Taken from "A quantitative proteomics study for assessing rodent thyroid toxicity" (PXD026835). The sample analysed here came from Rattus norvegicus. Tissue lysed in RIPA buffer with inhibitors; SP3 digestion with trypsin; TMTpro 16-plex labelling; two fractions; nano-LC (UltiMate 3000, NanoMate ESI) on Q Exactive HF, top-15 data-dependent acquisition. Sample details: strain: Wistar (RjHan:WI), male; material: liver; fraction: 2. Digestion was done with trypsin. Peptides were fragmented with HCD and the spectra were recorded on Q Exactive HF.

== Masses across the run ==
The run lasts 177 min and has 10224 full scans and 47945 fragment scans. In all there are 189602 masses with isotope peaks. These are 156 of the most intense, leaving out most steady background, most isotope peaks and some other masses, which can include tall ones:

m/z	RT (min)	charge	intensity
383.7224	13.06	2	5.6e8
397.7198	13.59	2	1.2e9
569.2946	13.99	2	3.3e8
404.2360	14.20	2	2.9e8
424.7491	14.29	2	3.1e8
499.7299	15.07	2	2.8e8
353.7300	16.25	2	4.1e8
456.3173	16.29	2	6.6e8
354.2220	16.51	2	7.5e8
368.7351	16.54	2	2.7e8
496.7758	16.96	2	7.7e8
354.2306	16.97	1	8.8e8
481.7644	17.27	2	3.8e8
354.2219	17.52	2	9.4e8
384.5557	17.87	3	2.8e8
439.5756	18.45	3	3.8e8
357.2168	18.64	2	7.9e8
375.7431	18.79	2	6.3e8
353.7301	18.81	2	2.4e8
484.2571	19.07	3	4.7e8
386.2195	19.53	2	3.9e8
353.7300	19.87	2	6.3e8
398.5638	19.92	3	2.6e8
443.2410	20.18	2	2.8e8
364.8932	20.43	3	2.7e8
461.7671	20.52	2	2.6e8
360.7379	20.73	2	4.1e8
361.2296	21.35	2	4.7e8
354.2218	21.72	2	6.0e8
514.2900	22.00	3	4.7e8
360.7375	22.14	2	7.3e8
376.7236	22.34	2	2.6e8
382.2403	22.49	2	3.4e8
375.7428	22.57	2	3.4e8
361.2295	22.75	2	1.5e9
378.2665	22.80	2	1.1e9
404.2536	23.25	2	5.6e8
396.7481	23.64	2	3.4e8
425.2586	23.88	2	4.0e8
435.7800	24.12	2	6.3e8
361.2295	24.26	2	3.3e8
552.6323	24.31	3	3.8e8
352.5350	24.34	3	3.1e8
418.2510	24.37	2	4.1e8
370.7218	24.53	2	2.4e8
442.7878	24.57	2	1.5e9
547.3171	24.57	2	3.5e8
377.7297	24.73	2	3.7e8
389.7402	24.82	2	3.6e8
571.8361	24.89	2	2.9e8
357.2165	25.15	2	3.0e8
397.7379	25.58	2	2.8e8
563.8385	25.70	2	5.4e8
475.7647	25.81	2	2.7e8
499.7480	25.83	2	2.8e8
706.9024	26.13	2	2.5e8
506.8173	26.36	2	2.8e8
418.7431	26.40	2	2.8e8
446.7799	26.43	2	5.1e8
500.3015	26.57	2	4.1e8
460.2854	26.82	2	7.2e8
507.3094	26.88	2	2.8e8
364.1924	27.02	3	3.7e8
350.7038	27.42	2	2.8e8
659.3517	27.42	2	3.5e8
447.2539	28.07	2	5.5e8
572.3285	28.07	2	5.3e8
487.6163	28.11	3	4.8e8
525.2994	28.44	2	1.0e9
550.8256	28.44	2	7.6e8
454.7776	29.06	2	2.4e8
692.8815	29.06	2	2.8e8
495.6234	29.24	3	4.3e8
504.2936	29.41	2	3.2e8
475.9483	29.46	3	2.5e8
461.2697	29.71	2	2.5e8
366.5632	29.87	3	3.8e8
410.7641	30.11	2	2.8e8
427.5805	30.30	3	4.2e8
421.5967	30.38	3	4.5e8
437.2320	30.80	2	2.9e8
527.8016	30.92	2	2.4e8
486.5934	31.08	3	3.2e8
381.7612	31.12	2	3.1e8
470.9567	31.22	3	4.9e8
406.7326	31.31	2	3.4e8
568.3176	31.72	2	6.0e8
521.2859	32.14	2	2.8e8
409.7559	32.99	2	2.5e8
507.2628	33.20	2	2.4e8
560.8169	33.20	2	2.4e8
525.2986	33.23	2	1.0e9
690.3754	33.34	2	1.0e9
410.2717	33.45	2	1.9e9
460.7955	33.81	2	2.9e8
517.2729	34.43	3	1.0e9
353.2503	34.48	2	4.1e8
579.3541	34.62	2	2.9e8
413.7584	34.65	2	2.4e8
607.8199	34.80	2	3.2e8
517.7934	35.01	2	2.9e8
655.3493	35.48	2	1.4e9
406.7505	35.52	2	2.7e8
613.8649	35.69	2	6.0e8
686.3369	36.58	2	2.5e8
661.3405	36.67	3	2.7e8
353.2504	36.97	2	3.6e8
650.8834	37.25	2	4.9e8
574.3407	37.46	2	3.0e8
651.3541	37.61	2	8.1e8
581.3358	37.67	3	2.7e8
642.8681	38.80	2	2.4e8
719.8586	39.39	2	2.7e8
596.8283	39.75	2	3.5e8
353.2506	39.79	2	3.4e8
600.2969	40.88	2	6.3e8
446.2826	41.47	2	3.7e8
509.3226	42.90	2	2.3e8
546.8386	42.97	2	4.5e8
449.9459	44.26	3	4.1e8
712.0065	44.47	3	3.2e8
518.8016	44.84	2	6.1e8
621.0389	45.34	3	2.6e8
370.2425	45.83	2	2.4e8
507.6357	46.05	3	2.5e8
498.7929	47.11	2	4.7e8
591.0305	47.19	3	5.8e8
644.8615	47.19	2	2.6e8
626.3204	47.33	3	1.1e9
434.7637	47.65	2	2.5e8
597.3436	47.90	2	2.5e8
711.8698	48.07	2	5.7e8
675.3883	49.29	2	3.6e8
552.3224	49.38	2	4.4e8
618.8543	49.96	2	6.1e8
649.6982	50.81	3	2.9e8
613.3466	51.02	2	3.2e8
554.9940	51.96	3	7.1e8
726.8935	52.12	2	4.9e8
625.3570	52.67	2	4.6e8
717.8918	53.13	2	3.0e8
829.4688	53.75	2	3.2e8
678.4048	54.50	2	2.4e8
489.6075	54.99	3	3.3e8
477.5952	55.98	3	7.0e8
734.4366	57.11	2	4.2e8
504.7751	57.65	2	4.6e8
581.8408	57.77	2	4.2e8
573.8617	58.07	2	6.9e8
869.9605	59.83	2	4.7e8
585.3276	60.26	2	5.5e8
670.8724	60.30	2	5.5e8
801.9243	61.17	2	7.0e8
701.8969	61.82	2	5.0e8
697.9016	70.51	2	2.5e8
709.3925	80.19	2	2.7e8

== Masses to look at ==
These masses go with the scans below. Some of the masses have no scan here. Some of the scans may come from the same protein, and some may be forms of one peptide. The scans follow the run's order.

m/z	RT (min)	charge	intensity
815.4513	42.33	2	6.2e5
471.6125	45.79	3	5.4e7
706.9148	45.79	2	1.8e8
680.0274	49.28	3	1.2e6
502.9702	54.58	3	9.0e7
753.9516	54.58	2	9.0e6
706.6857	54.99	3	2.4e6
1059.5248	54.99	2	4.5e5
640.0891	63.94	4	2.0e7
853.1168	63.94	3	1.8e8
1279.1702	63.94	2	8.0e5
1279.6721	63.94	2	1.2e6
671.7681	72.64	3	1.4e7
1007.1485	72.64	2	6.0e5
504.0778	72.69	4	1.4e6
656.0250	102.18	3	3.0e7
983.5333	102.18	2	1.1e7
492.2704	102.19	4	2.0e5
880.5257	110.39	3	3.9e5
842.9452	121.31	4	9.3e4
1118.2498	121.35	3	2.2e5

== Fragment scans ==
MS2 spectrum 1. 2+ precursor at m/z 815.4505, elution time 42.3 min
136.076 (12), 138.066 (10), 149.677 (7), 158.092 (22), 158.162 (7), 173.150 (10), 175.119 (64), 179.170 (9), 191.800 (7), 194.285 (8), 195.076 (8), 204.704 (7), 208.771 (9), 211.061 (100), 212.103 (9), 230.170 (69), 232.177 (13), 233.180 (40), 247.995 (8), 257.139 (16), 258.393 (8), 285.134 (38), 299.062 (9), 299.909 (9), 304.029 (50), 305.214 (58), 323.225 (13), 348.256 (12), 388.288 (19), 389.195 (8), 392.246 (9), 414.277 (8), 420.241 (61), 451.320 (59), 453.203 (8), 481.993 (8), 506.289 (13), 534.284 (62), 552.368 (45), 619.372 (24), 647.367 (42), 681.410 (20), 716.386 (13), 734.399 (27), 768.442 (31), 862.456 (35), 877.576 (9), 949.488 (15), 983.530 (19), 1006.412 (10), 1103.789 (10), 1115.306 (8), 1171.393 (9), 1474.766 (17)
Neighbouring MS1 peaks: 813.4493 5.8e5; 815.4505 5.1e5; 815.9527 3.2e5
Peptide matches:
1. [+304.2071]-DNLSQSETK[+304.2071] (99%)
Protein: Nucleoprotein TPR (Tpr, F1MA98)
Assigned peaks:
136.076 12 unknown
138.066 10 unknown
149.677 7 unknown
158.092 22 unknown
158.162 7 unknown
173.150 10 unknown
175.119 64 unknown
179.170 9 unknown
191.800 7 unknown
194.285 8 unknown
195.076 8 unknown
204.704 7 unknown
208.771 9 unknown
211.061 100 unknown
212.103 9 unknown
230.170 69 unknown
232.177 13 unknown
233.180 40 unknown
247.995 8 unknown
257.139 16 unknown
258.393 8 unknown
285.134 38 unknown
299.062 9 unknown
299.909 9 unknown
304.029 50 unknown
305.214 58 cleaved tag
323.225 13 unknown
348.256 12 unknown
388.288 19 unknown
389.195 8 unknown
392.246 9 a1
414.277 8 unknown
420.241 61 b1
451.320 59 y1
453.203 8 unknown
481.993 8 unknown
506.289 13 a2
534.284 62 b2
552.368 45 y2
619.372 24 a3
647.367 42 b3
681.410 20 y3
716.386 13 b4-H2O
734.399 27 b4
768.442 31 y4
862.456 35 b5
877.576 9 unknown
949.488 15 b6
983.530 19 y6
1006.412 10 unknown
1103.789 10 unknown
1115.306 8 unknown
1171.393 9 unknown
1474.766 17 unknown

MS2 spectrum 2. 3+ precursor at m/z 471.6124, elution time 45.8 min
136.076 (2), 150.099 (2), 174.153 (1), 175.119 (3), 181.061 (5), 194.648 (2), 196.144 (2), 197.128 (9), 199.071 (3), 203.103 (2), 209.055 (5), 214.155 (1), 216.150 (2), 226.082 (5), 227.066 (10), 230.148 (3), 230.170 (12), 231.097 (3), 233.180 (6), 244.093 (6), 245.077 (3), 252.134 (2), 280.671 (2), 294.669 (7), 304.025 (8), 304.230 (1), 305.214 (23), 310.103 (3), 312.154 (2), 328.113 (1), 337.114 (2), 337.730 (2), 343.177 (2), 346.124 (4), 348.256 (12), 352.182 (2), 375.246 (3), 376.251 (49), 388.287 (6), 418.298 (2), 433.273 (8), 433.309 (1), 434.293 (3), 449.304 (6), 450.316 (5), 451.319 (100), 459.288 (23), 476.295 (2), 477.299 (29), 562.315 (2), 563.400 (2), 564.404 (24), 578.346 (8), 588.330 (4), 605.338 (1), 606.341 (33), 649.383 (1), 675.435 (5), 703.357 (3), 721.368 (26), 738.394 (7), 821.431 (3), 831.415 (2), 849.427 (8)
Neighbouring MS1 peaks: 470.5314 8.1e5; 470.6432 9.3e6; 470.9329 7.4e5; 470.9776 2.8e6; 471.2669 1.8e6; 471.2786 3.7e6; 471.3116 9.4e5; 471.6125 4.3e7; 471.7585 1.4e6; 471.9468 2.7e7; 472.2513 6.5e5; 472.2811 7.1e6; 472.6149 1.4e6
Peptide matches:
1. [+304.2071]-ATEDQLK[+304.2071] (99%)
Protein: Albumin (Alb, P02770)
Assigned peaks:
136.076 2 unknown
150.099 2 unknown
174.153 1 unknown
175.119 3 unknown
181.061 5 unknown
194.648 2 unknown
196.144 2 unknown
197.128 9 unknown
199.071 3 unknown
203.103 2 TE-CO internal
209.055 5 unknown
214.155 1 unknown
216.150 2 unknown
226.082 5 unknown
227.066 10 ED-H2O internal
230.148 3 unknown
230.170 12 unknown
231.097 3 TE internal
233.180 6 unknown
244.093 6 DQ internal
245.077 3 ED internal
252.134 2 unknown
280.671 2 unknown
294.669 7 unknown
304.025 8 unknown
304.230 1 unknown
305.214 23 cleaved tag
310.103 3 unknown
312.154 2 unknown
328.113 1 TED-H2O internal
337.114 2 unknown
337.730 2 unknown
343.177 2 unknown
346.124 4 TED internal
348.256 12 a1
352.182 2 unknown
375.246 3 unknown
376.251 49 b1
388.287 6 unknown
418.298 2 unknown
433.273 8 unknown
433.309 1 y1-H2O
434.293 3 y1-NH3
449.304 6 a2
450.316 5 unknown
451.319 100 y1
459.288 23 b2-H2O
476.295 2 unknown
477.299 29 b2
562.315 2 unknown
563.400 2 unknown
564.404 24 y2
578.346 8 a3
588.330 4 b3-H2O
605.338 1 unknown
606.341 33 b3
649.383 1 unknown
675.435 5 y3-NH3
703.357 3 b4-H2O
721.368 26 b4
738.394 7 unknown
821.431 3 a5
831.415 2 b5-H2O
849.427 8 b5

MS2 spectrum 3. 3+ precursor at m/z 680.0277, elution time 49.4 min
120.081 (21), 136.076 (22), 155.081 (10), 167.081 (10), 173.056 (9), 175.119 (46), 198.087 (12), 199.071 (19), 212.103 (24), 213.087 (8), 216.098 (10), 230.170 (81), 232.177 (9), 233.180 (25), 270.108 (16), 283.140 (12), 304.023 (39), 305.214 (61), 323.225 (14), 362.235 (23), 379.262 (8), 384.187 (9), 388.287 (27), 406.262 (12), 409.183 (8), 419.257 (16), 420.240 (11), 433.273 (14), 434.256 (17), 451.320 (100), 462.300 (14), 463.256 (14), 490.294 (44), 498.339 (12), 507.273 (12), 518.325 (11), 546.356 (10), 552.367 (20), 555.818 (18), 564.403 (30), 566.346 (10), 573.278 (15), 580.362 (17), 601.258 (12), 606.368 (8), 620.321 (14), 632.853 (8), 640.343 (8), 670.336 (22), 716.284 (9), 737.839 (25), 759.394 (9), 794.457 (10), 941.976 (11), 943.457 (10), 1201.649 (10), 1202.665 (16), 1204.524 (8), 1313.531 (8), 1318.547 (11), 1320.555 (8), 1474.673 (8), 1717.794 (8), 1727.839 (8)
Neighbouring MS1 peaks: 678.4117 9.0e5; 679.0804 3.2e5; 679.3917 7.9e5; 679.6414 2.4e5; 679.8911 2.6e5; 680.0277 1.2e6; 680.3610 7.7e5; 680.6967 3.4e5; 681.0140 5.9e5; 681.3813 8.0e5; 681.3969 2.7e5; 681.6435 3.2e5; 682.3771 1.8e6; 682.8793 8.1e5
Peptide matches:
1. [+304.2071]-GQPGDRDDVDDLK[+304.2071] (99%)
Protein: Nucleoprotein TPR (Tpr, F1MA98)
Assigned peaks:
120.081 21 unknown
136.076 22 unknown
155.081 10 unknown
167.081 10 unknown
173.056 9 unknown
175.119 46 unknown
198.087 12 unknown
199.071 19 unknown
212.103 24 unknown
213.087 8 unknown
216.098 10 unknown
230.170 81 unknown
232.177 9 unknown
233.180 25 unknown
270.108 16 PGD internal
283.140 12 QPG internal
304.023 39 unknown
305.214 61 cleaved tag
323.225 14 unknown
362.235 23 b1
379.262 8 unknown
384.187 9 unknown
388.287 27 unknown
406.262 12 unknown
409.183 8 unknown
419.257 16 unknown
420.240 11 unknown
433.273 14 unknown
434.256 17 unknown
451.320 100 y1
462.300 14 a2
463.256 14 unknown
490.294 44 b2
498.339 12 unknown
507.273 12 unknown
518.325 11 unknown
546.356 10 unknown
552.367 20 unknown
555.818 18 unknown
564.403 30 y2
566.346 10 unknown
573.278 15 b8++
580.362 17 unknown
601.258 12 unknown
606.368 8 unknown
620.321 14 unknown
632.853 8 unknown
640.343 8 y8++
670.336 22 unknown
716.284 9 unknown
737.839 25 b11++
759.394 9 b5
794.457 10 y4
941.976 11 unknown
943.457 10 unknown
1201.649 10 unknown
1202.665 16 unknown
1204.524 8 unknown
1313.531 8 unknown
1318.547 11 unknown
1320.555 8 unknown
1474.673 8 b11
1717.794 8 unknown
1727.839 8 unknown

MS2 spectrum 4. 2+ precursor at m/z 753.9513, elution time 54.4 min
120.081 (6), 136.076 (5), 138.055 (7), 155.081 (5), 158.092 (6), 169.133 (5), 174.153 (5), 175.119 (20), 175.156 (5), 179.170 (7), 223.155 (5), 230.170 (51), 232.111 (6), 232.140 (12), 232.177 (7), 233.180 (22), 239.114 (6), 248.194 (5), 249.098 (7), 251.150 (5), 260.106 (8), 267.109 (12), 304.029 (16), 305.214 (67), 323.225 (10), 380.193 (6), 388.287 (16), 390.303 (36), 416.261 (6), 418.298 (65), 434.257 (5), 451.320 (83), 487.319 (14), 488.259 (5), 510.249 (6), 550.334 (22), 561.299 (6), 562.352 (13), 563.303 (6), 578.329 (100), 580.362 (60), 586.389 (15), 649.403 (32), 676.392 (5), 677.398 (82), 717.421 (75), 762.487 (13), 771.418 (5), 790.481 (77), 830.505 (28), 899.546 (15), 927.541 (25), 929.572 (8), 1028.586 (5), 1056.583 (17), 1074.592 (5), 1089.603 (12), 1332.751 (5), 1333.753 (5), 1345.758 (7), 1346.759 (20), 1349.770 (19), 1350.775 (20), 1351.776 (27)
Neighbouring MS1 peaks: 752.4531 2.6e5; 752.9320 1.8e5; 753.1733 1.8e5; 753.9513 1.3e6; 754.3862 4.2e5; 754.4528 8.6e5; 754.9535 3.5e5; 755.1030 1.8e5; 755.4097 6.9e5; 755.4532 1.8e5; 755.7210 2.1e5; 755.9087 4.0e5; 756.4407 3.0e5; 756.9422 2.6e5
Peptide matches:
1. [+304.2071]-LC[+57.0215]VLHEK[+304.2071] (99%)
Protein: Albumin (Alb, P02770)
Assigned peaks:
120.081 6 unknown
136.076 5 unknown
138.055 7 unknown
155.081 5 unknown
158.092 6 unknown
169.133 5 unknown
174.153 5 unknown
175.119 20 unknown
175.156 5 unknown
179.170 7 unknown
223.155 5 LH-CO internal
230.170 51 unknown
232.111 6 C[+57.0215]V-CO internal
232.140 12 unknown
232.177 7 unknown
233.180 22 unknown
239.114 6 HE-CO internal
248.194 5 unknown
249.098 7 HE-H2O internal
251.150 5 LH internal
260.106 8 C[+57.0215]V internal
267.109 12 HE internal
304.029 16 unknown
305.214 67 cleaved tag
323.225 10 unknown
380.193 6 LHE internal
388.287 16 unknown
390.303 36 a1
416.261 6 unknown
418.298 65 b1
434.257 5 unknown
451.320 83 y1
487.319 14 unknown
488.259 5 unknown
510.249 6 C[+57.0215]VLH internal
550.334 22 a2
561.299 6 unknown
562.352 13 y2-H2O
563.303 6 unknown
578.329 100 b2
580.362 60 y2
586.389 15 unknown
649.403 32 a3
676.392 5 unknown
677.398 82 b3
717.421 75 y3
762.487 13 a4
771.418 5 unknown
790.481 77 b4
830.505 28 y4
899.546 15 a5
927.541 25 b5
929.572 8 y5
1028.586 5 a6
1056.583 17 b6
1074.592 5 unknown
1089.603 12 y6
1332.751 5 unknown
1333.753 5 unknown
1345.758 7 unknown
1346.759 20 unknown
1349.770 19 unknown
1350.775 20 unknown
1351.776 27 unknown

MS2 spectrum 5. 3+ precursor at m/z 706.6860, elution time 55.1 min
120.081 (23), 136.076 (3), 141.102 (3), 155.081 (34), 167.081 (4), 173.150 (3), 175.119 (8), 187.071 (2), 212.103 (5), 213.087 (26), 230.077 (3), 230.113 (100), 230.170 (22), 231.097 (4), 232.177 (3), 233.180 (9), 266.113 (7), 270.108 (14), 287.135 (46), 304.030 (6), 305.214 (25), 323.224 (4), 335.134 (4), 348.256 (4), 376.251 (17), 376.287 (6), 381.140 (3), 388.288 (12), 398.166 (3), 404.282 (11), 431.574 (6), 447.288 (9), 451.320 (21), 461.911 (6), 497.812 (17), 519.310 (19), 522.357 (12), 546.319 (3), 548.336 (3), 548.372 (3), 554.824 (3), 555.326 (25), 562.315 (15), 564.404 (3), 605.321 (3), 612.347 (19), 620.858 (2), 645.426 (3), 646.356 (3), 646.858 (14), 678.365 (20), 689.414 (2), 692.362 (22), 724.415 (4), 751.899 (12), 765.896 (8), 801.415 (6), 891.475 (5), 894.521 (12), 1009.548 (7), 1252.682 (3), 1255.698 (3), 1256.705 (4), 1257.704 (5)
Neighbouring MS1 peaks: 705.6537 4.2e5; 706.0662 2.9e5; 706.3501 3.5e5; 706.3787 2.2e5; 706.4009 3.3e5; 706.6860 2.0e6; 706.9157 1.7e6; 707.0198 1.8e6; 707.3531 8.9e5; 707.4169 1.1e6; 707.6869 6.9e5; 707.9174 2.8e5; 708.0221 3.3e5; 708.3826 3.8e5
Peptide matches:
1. [+304.2071]-AADK[+304.2071]DNC[+57.0215]FATEGPN (99%)
Protein: Albumin (Alb, P02770)
Assigned peaks:
120.081 23 imm(F)
136.076 3 unknown
141.102 3 unknown
155.081 34 GP internal
167.081 4 unknown
173.150 3 unknown
175.119 8 unknown
187.071 2 AD internal
212.103 5 y2-H2O
213.087 26 y2-NH3
230.077 3 DN internal
230.113 100 y2
230.170 22 unknown
231.097 4 TE internal
232.177 3 unknown
233.180 9 unknown
266.113 7 unknown
270.108 14 y3-NH3
287.135 46 y3
304.030 6 unknown
305.214 25 cleaved tag
323.224 4 unknown
335.134 4 unknown
348.256 4 a1
376.251 17 b1
376.287 6 unknown
381.140 3 unknown
388.288 12 unknown
398.166 3 y4-H2O
404.282 11 unknown
431.574 6 unknown
447.288 9 b2
451.320 21 unknown
461.911 6 unknown
497.812 17 b4++
519.310 19 unknown
522.357 12 unknown
546.319 3 b5-H2O++
548.336 3 DK[+304.2071] internal
548.372 3 unknown
554.824 3 unknown
555.326 25 b5++
562.315 15 b3
564.404 3 unknown
605.321 3 unknown
612.347 19 b6++
620.858 2 unknown
645.426 3 unknown
646.356 3 unknown
646.858 14 unknown
678.365 20 unknown
689.414 2 unknown
692.362 22 b7++
724.415 4 unknown
751.899 12 unknown
765.896 8 b8++
801.415 6 b9++
891.475 5 unknown
894.521 12 unknown
1009.548 7 unknown
1252.682 3 unknown
1255.698 3 unknown
1256.705 4 unknown
1257.704 5 unknown

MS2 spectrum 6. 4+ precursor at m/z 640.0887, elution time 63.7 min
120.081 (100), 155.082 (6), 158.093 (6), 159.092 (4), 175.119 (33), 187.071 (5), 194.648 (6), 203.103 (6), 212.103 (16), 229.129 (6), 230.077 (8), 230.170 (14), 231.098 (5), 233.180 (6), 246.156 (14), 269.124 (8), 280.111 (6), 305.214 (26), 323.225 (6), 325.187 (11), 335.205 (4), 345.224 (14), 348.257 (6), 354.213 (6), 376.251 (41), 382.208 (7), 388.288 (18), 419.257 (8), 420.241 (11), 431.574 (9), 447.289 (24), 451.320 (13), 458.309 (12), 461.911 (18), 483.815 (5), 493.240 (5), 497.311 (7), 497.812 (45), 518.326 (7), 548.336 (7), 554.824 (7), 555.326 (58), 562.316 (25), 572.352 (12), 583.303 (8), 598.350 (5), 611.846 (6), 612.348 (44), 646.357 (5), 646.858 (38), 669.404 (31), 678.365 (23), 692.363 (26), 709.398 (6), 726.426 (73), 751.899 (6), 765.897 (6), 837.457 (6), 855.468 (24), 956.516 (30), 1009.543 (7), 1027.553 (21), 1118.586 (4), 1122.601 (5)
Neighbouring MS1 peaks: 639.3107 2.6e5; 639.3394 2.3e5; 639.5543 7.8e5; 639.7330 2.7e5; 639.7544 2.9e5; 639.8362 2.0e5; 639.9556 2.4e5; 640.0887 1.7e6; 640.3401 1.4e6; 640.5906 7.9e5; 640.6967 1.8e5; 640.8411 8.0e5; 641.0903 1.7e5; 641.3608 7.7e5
Relative to scan 5, the neutral mass is about 439.29 Da heavier. Shared peaks include that scan's b1, b2, b3, b4++, b5++, b6++, b7++ and b8++. Moved by the same mass: scan 5's y2 to 669.404 (y6 here), y3 to 726.426 (y7 here).
Peptide matches:
1. [+304.2071]-AADK[+304.2071]DNC[+57.0215]FATEGPNLVAR (99%)
Protein: Albumin (Alb, P02770)
Assigned peaks:
120.081 100 imm(F)
155.082 6 GP internal
158.093 6 y1-NH3
159.092 4 unknown
175.119 33 y1
187.071 5 AD internal
194.648 6 unknown
203.103 6 TE-CO internal
212.103 16 PN internal
229.129 6 y2-NH3
230.077 8 DN internal
230.170 14 unknown
231.098 5 TE internal
233.180 6 unknown
246.156 14 y2
269.124 8 GPN internal
280.111 6 unknown
305.214 26 cleaved tag
323.225 6 unknown
325.187 11 PNL internal
335.205 4 y6++
345.224 14 y3
348.257 6 a1
354.213 6 unknown
376.251 41 b1
382.208 7 GPNL internal
388.288 18 unknown
419.257 8 unknown
420.241 11 unknown
431.574 9 unknown
447.289 24 b2
451.320 13 unknown
458.309 12 y4
461.911 18 unknown
483.815 5 unknown
493.240 5 unknown
497.311 7 unknown
497.812 45 b4++
518.326 7 unknown
548.336 7 DK[+304.2071] internal
554.824 7 unknown
555.326 58 b5++
562.316 25 b3
572.352 12 y5
583.303 8 unknown
598.350 5 unknown
611.846 6 unknown
612.348 44 b6++
646.357 5 unknown
646.858 38 unknown
669.404 31 y6
678.365 23 unknown
692.363 26 b7++
709.398 6 y7-NH3
726.426 73 y7
751.899 6 unknown
765.897 6 b8++
837.457 6 y8-H2O
855.468 24 y8
956.516 30 y9
1009.543 7 y10-H2O
1027.553 21 y10
1118.586 4 unknown
1122.601 5 unknown

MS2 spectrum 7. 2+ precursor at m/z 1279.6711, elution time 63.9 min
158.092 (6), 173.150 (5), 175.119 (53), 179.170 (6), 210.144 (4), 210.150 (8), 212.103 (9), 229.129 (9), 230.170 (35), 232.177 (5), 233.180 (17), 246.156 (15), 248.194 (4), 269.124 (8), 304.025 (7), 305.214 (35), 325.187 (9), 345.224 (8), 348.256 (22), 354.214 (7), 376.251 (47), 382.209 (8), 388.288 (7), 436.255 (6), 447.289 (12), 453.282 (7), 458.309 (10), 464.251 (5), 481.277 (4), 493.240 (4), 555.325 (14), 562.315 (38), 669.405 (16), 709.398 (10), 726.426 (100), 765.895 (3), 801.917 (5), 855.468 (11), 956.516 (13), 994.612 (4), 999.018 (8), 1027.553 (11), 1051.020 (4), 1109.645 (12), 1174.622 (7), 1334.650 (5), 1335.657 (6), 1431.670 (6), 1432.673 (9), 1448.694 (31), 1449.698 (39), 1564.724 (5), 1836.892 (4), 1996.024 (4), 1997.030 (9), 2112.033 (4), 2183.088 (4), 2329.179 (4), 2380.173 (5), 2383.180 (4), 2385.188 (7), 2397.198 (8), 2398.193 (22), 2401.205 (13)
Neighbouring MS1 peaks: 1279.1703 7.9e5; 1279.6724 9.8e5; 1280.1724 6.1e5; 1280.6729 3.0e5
Peptide matches:
1. [+304.2071]-AADK[+304.2071]DNC[+57.0215]FATEGPNLVAR via the M+1 peak (98%)
Protein: Albumin (Alb, P02770)
Assigned peaks:
158.092 6 y1-NH3
173.150 5 unknown
175.119 53 y1
179.170 6 unknown
210.144 4 unknown
210.150 8 unknown
212.103 9 PN internal
229.129 9 y2-NH3
230.170 35 unknown
232.177 5 unknown
233.180 17 unknown
246.156 15 y2
248.194 4 unknown
269.124 8 GPN internal
304.025 7 unknown
305.214 35 cleaved tag
325.187 9 PNL internal
345.224 8 y3
348.256 22 a1
354.214 7 unknown
376.251 47 b1
382.209 8 GPNL internal
388.288 7 unknown
436.255 6 unknown
447.289 12 b2
453.282 7 unknown
458.309 10 y4
464.251 5 unknown
481.277 4 unknown
493.240 4 unknown
555.325 14 y5-NH3
562.315 38 b3
669.405 16 y6
709.398 10 y7-NH3
726.426 100 y7
765.895 3 unknown
801.917 5 unknown
855.468 11 y8
956.516 13 y9
994.612 4 b4
999.018 8 unknown
1027.553 11 y10
1051.020 4 unknown
1109.645 12 b5
1174.622 7 y11
1334.650 5 y12
1335.657 6 y12 iso1
1431.670 6 y13-NH3
1432.673 9 y13-NH3 iso1
1448.694 31 y13
1449.698 39 y13 iso1
1564.724 5 unknown
1836.892 4 unknown
1996.024 4 y15
1997.030 9 y15 iso1
2112.033 4 unknown
2183.088 4 unknown
2329.179 4 unknown
2380.173 5 unknown
2383.180 4 unknown
2385.188 7 unknown
2397.198 8 unknown
2398.193 22 unknown
2401.205 13 unknown

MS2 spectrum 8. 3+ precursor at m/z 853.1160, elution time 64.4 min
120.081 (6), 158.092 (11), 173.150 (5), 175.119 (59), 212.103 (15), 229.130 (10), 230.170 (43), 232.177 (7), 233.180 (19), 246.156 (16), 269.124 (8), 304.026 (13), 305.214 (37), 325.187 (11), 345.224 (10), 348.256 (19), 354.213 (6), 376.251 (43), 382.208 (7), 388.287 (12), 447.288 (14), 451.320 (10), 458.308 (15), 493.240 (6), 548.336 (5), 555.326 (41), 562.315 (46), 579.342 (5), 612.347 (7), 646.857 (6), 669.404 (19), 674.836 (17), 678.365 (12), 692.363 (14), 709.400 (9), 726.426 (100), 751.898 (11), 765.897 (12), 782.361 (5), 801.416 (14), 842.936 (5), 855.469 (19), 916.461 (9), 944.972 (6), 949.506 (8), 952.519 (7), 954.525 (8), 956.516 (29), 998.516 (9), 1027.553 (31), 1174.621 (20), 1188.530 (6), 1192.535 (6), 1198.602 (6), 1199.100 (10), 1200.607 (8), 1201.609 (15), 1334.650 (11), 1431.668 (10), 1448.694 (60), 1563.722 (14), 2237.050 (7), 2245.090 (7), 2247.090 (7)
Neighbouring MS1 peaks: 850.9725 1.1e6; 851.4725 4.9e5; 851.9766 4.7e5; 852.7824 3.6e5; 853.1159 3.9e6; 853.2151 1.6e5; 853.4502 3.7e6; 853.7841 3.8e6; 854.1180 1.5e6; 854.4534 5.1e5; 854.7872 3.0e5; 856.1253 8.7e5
Same neutral mass as scan 6, at another charge. Shared peaks include that scan's y2, y3, y4, y6, y7, y8, y9 and y10.
Peptide matches:
1. [+304.2071]-AADK[+304.2071]DNC[+57.0215]FATEGPNLVAR (99%)
Protein: Albumin (Alb, P02770)
Assigned peaks:
120.081 6 imm(F)
158.092 11 y1-NH3
173.150 5 unknown
175.119 59 y1
212.103 15 PN internal
229.130 10 y2-NH3
230.170 43 unknown
232.177 7 unknown
233.180 19 unknown
246.156 16 y2
269.124 8 GPN internal
304.026 13 unknown
305.214 37 cleaved tag
325.187 11 PNL internal
345.224 10 y3
348.256 19 a1
354.213 6 unknown
376.251 43 b1
382.208 7 GPNL internal
388.287 12 unknown
447.288 14 b2
451.320 10 unknown
458.308 15 y4
493.240 6 unknown
548.336 5 DK[+304.2071] internal
555.326 41 b5++
562.315 46 b3
579.342 5 unknown
612.347 7 b6++
646.857 6 unknown
669.404 19 y6
674.836 17 unknown
678.365 12 unknown
692.363 14 b7++
709.400 9 y7-NH3
726.426 100 y7
751.898 11 unknown
765.897 12 b8++
782.361 5 y14++
801.416 14 b9++
842.936 5 b10-H2O++
855.469 19 y8
916.461 9 b11++
944.972 6 b12++
949.506 8 unknown
952.519 7 unknown
954.525 8 unknown
956.516 29 y9
998.516 9 y15++
1027.553 31 y10
1174.621 20 y11
1188.530 6 unknown
1192.535 6 unknown
1198.602 6 unknown
1199.100 10 unknown
1200.607 8 unknown
1201.609 15 unknown
1334.650 11 y12
1431.668 10 y13-NH3
1448.694 60 y13
1563.722 14 y14
2237.050 7 unknown
2245.090 7 unknown
2247.090 7 unknown

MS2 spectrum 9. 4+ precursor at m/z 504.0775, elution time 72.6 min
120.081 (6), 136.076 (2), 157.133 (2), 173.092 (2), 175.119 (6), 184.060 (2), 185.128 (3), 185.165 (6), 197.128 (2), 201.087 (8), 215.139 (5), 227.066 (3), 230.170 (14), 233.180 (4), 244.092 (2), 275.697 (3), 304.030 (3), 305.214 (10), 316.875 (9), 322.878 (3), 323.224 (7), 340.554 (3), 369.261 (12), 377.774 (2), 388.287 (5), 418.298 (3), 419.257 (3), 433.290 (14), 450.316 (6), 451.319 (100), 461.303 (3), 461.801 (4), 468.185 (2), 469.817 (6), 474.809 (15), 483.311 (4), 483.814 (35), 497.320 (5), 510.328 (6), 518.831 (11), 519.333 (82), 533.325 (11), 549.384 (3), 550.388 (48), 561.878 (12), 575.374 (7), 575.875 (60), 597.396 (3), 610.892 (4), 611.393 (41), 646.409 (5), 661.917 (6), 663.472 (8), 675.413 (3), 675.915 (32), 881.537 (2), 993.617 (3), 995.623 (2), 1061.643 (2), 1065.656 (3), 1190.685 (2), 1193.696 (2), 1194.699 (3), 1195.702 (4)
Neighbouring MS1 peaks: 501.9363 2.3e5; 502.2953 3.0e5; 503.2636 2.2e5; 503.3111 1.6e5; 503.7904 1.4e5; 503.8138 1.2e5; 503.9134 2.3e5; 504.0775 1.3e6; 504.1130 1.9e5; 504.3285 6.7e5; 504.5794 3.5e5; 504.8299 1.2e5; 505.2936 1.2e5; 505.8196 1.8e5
Peptide matches:
1. [+304.2071]-K[+304.2071]QTALAELVK[+304.2071] (99%)
Protein: Albumin (Alb, P02770)
Assigned peaks:
120.081 6 unknown
136.076 2 unknown
157.133 2 AL-CO internal
173.092 2 TA internal
175.119 6 unknown
184.060 2 unknown
185.128 3 AL internal
185.165 6 unknown
197.128 2 unknown
201.087 8 AE internal
215.139 5 unknown
227.066 3 unknown
230.170 14 unknown
233.180 4 unknown
244.092 2 unknown
275.697 3 y2++
304.030 3 unknown
305.214 10 cleaved tag
316.875 9 unknown
322.878 3 unknown
323.224 7 unknown
340.554 3 unknown
369.261 12 b1++
377.774 2 unknown
388.287 5 unknown
418.298 3 unknown
419.257 3 unknown
433.290 14 b2++
450.316 6 unknown
451.319 100 y1
461.303 3 unknown
461.801 4 unknown
468.185 2 unknown
469.817 6 unknown
474.809 15 b3-H2O++
483.311 4 unknown
483.814 35 b3++
497.320 5 unknown
510.328 6 b4-H2O++
518.831 11 unknown
519.333 82 b4++
533.325 11 unknown
549.384 3 unknown
550.388 48 y2
561.878 12 unknown
575.374 7 unknown
575.875 60 b5++
597.396 3 unknown
610.892 4 unknown
611.393 41 b6++
646.409 5 unknown
661.917 6 unknown
663.472 8 y3
675.413 3 unknown
675.915 32 b7++
881.537 2 unknown
993.617 3 unknown
995.623 2 unknown
1061.643 2 unknown
1065.656 3 unknown
1190.685 2 unknown
1193.696 2 unknown
1194.699 3 unknown
1195.702 4 unknown

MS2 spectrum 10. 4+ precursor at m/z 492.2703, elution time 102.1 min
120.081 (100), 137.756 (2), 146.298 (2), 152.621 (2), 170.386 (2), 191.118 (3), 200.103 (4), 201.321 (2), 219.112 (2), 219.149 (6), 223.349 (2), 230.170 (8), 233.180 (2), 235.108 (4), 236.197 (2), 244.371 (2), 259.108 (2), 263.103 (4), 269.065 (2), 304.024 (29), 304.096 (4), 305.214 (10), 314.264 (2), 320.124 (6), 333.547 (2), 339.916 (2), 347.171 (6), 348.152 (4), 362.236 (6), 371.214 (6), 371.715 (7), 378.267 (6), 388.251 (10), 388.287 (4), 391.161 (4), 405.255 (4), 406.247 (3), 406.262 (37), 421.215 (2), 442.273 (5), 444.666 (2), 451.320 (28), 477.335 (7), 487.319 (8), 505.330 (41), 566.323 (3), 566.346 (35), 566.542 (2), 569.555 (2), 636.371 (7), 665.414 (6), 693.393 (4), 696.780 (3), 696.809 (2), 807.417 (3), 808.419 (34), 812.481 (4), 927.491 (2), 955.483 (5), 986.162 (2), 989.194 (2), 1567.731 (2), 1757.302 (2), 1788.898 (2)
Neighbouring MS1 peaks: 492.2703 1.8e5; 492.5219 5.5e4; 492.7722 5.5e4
Peptide matches:
1. [+304.2071]-TVMGDFAQFVDK[+304.2071] (99%)
Protein: Albumin (Alb, P02770)
Assigned peaks:
120.081 100 imm(F)
137.756 2 unknown
146.298 2 unknown
152.621 2 unknown
170.386 2 unknown
191.118 3 FA-CO internal
200.103 4 AQ internal
201.321 2 unknown
219.112 2 FA internal
219.149 6 unknown
223.349 2 unknown
230.170 8 unknown
233.180 2 unknown
235.108 4 DF-CO internal
236.197 2 unknown
244.371 2 unknown
259.108 2 unknown
263.103 4 DF internal
269.065 2 unknown
304.024 29 unknown
304.096 4 MGD internal
305.214 10 cleaved tag
314.264 2 unknown
320.124 6 GDF internal
333.547 2 unknown
339.916 2 unknown
347.171 6 FAQ internal
348.152 4 unknown
362.236 6 unknown
371.214 6 unknown
371.715 7 unknown
378.267 6 a1
388.251 10 unknown
388.287 4 unknown
391.161 4 GDFA internal
405.255 4 unknown
406.247 3 unknown
406.262 37 b1
421.215 2 unknown
442.273 5 unknown
444.666 2 unknown
451.320 28 y1
477.335 7 a2
487.319 8 b2-H2O
505.330 41 b2
566.323 3 unknown
566.346 35 y2
566.542 2 unknown
569.555 2 unknown
636.371 7 b3
665.414 6 y3
693.393 4 b4
696.780 3 unknown
696.809 2 unknown
807.417 3 unknown
808.419 34 b5
812.481 4 y4
927.491 2 a6
955.483 5 b6
986.162 2 unknown
989.194 2 unknown
1567.731 2 unknown
1757.302 2 unknown
1788.898 2 unknown

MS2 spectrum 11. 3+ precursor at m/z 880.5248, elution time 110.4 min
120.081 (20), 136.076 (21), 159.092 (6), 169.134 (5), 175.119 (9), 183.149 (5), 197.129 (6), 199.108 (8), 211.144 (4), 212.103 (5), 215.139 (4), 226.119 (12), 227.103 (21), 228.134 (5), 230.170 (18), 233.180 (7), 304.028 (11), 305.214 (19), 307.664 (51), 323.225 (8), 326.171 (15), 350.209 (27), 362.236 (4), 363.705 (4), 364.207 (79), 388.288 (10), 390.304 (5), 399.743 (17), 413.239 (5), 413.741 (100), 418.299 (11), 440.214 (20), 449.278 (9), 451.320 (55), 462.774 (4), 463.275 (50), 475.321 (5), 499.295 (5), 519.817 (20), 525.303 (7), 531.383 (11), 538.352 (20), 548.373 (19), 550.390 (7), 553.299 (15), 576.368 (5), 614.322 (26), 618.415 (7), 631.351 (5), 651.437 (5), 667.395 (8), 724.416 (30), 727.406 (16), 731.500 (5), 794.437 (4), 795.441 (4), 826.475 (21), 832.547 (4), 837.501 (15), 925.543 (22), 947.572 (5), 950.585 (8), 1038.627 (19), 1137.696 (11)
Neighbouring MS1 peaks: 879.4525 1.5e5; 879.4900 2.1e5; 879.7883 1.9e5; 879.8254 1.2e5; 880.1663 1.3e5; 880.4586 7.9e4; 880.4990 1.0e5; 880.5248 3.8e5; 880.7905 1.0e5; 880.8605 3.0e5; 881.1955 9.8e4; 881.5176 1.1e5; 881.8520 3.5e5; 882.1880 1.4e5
Peptide matches:
1. [+304.2071]-GHDIVVLVPEVNLLLGESK[+304.2071] (99%)
Protein: UDP-glucuronosyltransferase 1A6 (Ugt1a6, P08430)
Assigned peaks:
120.081 20 unknown
136.076 21 unknown
159.092 6 unknown
169.134 5 VP-CO internal
175.119 9 unknown
183.149 5 unknown
197.129 6 VP internal
199.108 8 PE-CO internal
211.144 4 unknown
212.103 5 unknown
215.139 4 unknown
226.119 12 unknown
227.103 21 PE internal
228.134 5 NL internal
230.170 18 unknown
233.180 7 unknown
304.028 11 unknown
305.214 19 cleaved tag
307.664 51 b3++
323.225 8 unknown
326.171 15 VPE internal
350.209 27 unknown
362.236 4 b1
363.705 4 unknown
364.207 79 b4++
388.288 10 unknown
390.304 5 unknown
399.743 17 unknown
413.239 5 LLGE internal
413.741 100 b5++
418.299 11 unknown
440.214 20 PEVN internal
449.278 9 unknown
451.320 55 y1
462.774 4 unknown
463.275 50 b6++
475.321 5 unknown
499.295 5 b2
519.817 20 b7++
525.303 7 unknown
531.383 11 unknown
538.352 20 y2
548.373 19 unknown
550.390 7 unknown
553.299 15 PEVNL internal
576.368 5 unknown
614.322 26 b3
618.415 7 unknown
631.351 5 unknown
651.437 5 unknown
667.395 8 y3
724.416 30 y4
727.406 16 b4
731.500 5 unknown
794.437 4 unknown
795.441 4 unknown
826.475 21 b5
832.547 4 unknown
837.501 15 y5
925.543 22 b6
947.572 5 unknown
950.585 8 y6
1038.627 19 b7
1137.696 11 b8

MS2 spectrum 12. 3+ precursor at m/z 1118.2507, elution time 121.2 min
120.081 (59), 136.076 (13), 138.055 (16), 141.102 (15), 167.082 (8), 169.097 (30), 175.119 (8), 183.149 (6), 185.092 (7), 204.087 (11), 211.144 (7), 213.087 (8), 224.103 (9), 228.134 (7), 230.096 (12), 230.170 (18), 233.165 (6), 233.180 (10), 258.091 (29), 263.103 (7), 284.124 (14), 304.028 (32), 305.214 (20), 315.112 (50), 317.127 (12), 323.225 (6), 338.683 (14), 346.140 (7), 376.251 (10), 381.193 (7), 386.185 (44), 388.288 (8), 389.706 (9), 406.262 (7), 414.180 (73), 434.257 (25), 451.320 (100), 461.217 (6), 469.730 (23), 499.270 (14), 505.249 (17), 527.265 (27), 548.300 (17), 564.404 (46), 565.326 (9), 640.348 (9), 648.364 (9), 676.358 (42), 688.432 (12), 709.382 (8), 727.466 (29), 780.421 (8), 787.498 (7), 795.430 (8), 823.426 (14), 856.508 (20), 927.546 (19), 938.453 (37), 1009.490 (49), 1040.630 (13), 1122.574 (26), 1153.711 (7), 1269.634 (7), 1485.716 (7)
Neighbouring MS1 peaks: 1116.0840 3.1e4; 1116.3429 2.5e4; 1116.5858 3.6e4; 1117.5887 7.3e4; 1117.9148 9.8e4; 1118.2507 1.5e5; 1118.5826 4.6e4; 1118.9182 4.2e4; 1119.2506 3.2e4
Peptide matches:
1. [+304.2071]-ENQFDALFTDPAMPC[+57.0215]GVILAEYLK[+304.2071] via the M+2 peak (99%)
Protein: UDP-glucuronosyltransferase 1A6 (Ugt1a6, P08430)
Assigned peaks:
120.081 59 imm(F)
136.076 13 imm(Y)
138.055 16 unknown
141.102 15 PA-CO internal
167.082 8 unknown
169.097 30 PA internal
175.119 8 unknown
183.149 6 unknown
185.092 7 DP-CO internal
204.087 11 unknown
211.144 7 unknown
213.087 8 DP internal
224.103 9 unknown
228.134 7 unknown
230.096 12 PC[+57.0215]-CO internal
230.170 18 unknown
233.165 6 unknown
233.180 10 unknown
258.091 29 PC[+57.0215] internal
263.103 7 FD internal
284.124 14 DPA internal
304.028 32 unknown
305.214 20 cleaved tag
315.112 50 PC[+57.0215]G internal
317.127 12 C[+57.0215]GV internal
323.225 6 unknown
338.683 14 unknown
346.140 7 unknown
376.251 10 unknown
381.193 7 unknown
386.185 44 unknown
388.288 8 unknown
389.706 9 unknown
406.262 7 a1
414.180 73 PC[+57.0215]GV internal
434.257 25 b1
451.320 100 y1
461.217 6 unknown
469.730 23 unknown
499.270 14 unknown
505.249 17 unknown
527.265 27 PC[+57.0215]GVI internal
548.300 17 b2
564.404 46 y2
565.326 9 unknown
640.348 9 PC[+57.0215]GVIL internal
648.364 9 a3
676.358 42 b3
688.432 12 unknown
709.382 8 unknown
727.466 29 y3
780.421 8 unknown
787.498 7 unknown
795.430 8 a4
823.426 14 b4
856.508 20 y4
927.546 19 y5
938.453 37 b5
1009.490 49 b6
1040.630 13 y6
1122.574 26 b7
1153.711 7 y7
1269.634 7 b8
1485.716 7 b10

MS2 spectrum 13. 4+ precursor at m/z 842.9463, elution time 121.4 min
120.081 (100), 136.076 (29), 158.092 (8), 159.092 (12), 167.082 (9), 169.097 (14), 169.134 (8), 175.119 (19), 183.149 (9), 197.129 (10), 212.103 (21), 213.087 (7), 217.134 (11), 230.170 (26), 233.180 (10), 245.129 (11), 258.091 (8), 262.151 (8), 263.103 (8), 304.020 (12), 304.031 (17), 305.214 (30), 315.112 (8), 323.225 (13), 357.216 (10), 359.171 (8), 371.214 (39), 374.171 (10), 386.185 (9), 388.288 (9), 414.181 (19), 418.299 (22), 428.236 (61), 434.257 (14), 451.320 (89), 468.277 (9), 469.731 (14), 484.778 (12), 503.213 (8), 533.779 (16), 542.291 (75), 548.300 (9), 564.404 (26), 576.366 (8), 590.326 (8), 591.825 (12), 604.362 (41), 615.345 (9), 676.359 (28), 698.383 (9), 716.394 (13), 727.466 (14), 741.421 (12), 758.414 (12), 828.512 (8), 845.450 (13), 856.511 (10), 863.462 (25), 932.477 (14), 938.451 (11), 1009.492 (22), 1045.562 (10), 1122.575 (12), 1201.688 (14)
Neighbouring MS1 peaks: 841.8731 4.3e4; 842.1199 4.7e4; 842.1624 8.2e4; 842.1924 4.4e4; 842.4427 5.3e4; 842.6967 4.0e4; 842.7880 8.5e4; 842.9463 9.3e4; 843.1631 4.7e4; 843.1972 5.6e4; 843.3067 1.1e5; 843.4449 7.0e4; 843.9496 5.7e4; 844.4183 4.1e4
Peptide matches:
1. [+304.2071]-ENQFDALFTDPAM[+15.9949]PC[+57.0215]GVILAEYLK[+304.2071] via the M+2 peak (90%)
Protein: UDP-glucuronosyltransferase 1A6 (Ugt1a6, P08430)
Assigned peaks:
120.081 100 imm(F)
136.076 29 imm(Y)
158.092 8 unknown
159.092 12 unknown
167.082 9 unknown
169.097 14 unknown
169.134 8 unknown
175.119 19 unknown
183.149 9 unknown
197.129 10 unknown
212.103 21 unknown
213.087 7 unknown
217.134 11 unknown
230.170 26 unknown
233.180 10 unknown
245.129 11 unknown
258.091 8 unknown
262.151 8 unknown
263.103 8 unknown
304.020 12 unknown
304.031 17 unknown
305.214 30 cleaved tag
315.112 8 PC[+57.0215]G internal
323.225 13 unknown
357.216 10 unknown
359.171 8 unknown
371.214 39 unknown
374.171 10 unknown
386.185 9 unknown
388.288 9 unknown
414.181 19 PC[+57.0215]GV internal
418.299 22 unknown
428.236 61 unknown
434.257 14 b1
451.320 89 y1
468.277 9 unknown
469.731 14 unknown
484.778 12 unknown
503.213 8 unknown
533.779 16 unknown
542.291 75 unknown
548.300 9 b2
564.404 26 y2
576.366 8 unknown
590.326 8 unknown
591.825 12 unknown
604.362 41 unknown
615.345 9 unknown
676.359 28 b3
698.383 9 unknown
716.394 13 unknown
727.466 14 y3
741.421 12 unknown
758.414 12 unknown
828.512 8 unknown
845.450 13 unknown
856.511 10 y4
863.462 25 unknown
932.477 14 unknown
938.451 11 b5
1009.492 22 b6
1045.562 10 unknown
1122.575 12 b7
1201.688 14 unknown

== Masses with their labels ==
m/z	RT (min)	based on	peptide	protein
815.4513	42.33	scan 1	[+304.2071]-DNLSQSETK[+304.2071]	Tpr
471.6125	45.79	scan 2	[+304.2071]-ATEDQLK[+304.2071]	Alb
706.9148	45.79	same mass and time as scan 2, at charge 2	[+304.2071]-ATEDQLK[+304.2071]	Alb
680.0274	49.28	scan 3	[+304.2071]-GQPGDRDDVDDLK[+304.2071]	Tpr
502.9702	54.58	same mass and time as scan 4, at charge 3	[+304.2071]-LC[+57.0215]VLHEK[+304.2071]	Alb
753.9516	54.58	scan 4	[+304.2071]-LC[+57.0215]VLHEK[+304.2071]	Alb
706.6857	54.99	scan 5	[+304.2071]-AADK[+304.2071]DNC[+57.0215]FATEGPN	Alb
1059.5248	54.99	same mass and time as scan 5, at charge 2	[+304.2071]-AADK[+304.2071]DNC[+57.0215]FATEGPN	Alb
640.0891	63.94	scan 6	[+304.2071]-AADK[+304.2071]DNC[+57.0215]FATEGPNLVAR	Alb
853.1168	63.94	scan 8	[+304.2071]-AADK[+304.2071]DNC[+57.0215]FATEGPNLVAR	Alb
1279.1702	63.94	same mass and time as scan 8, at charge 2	[+304.2071]-AADK[+304.2071]DNC[+57.0215]FATEGPNLVAR	Alb
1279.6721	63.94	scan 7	[+304.2071]-AADK[+304.2071]DNC[+57.0215]FATEGPNLVAR via the M+1 peak	Alb
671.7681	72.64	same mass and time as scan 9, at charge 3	[+304.2071]-K[+304.2071]QTALAELVK[+304.2071]	Alb
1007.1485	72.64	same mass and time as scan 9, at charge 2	[+304.2071]-K[+304.2071]QTALAELVK[+304.2071]	Alb
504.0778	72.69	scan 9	[+304.2071]-K[+304.2071]QTALAELVK[+304.2071]	Alb
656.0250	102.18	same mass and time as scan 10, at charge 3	[+304.2071]-TVMGDFAQFVDK[+304.2071]	Alb
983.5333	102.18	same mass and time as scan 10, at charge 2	[+304.2071]-TVMGDFAQFVDK[+304.2071]	Alb
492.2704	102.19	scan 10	[+304.2071]-TVMGDFAQFVDK[+304.2071]	Alb
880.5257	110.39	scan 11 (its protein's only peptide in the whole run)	[+304.2071]-GHDIVVLVPEVNLLLGESK[+304.2071]	Ugt1a6 (rests on one peptide)
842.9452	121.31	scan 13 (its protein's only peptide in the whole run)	[+304.2071]-ENQFDALFTDPAM[+15.9949]PC[+57.0215]GVILAEYLK[+304.2071] via the M+2 peak	Ugt1a6 (rests on one peptide)
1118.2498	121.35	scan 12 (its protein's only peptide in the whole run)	[+304.2071]-ENQFDALFTDPAMPC[+57.0215]GVILAEYLK[+304.2071] via the M+2 peak	Ugt1a6 (rests on one peptide)

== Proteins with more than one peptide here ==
- Scans 1 and 3: 2 peptides of Nucleoprotein TPR (Tpr, F1MA98). These scans cover residues 926-938 and 1480-1488 of its 2360 residues.
- Scans 2, 4, 5, 6, 7, 8, 9 and 10: 6 peptides of Albumin (Alb, P02770). These scans cover residues 484-490, 549-558, 563-581 and 585-602 of its 608 residues.
- Scans 11, 12 and 13: 2 peptides of UDP-glucuronosyltransferase 1A6 (Ugt1a6, P08430). These scans cover residues 52-70 and 140-163 of its 529 residues.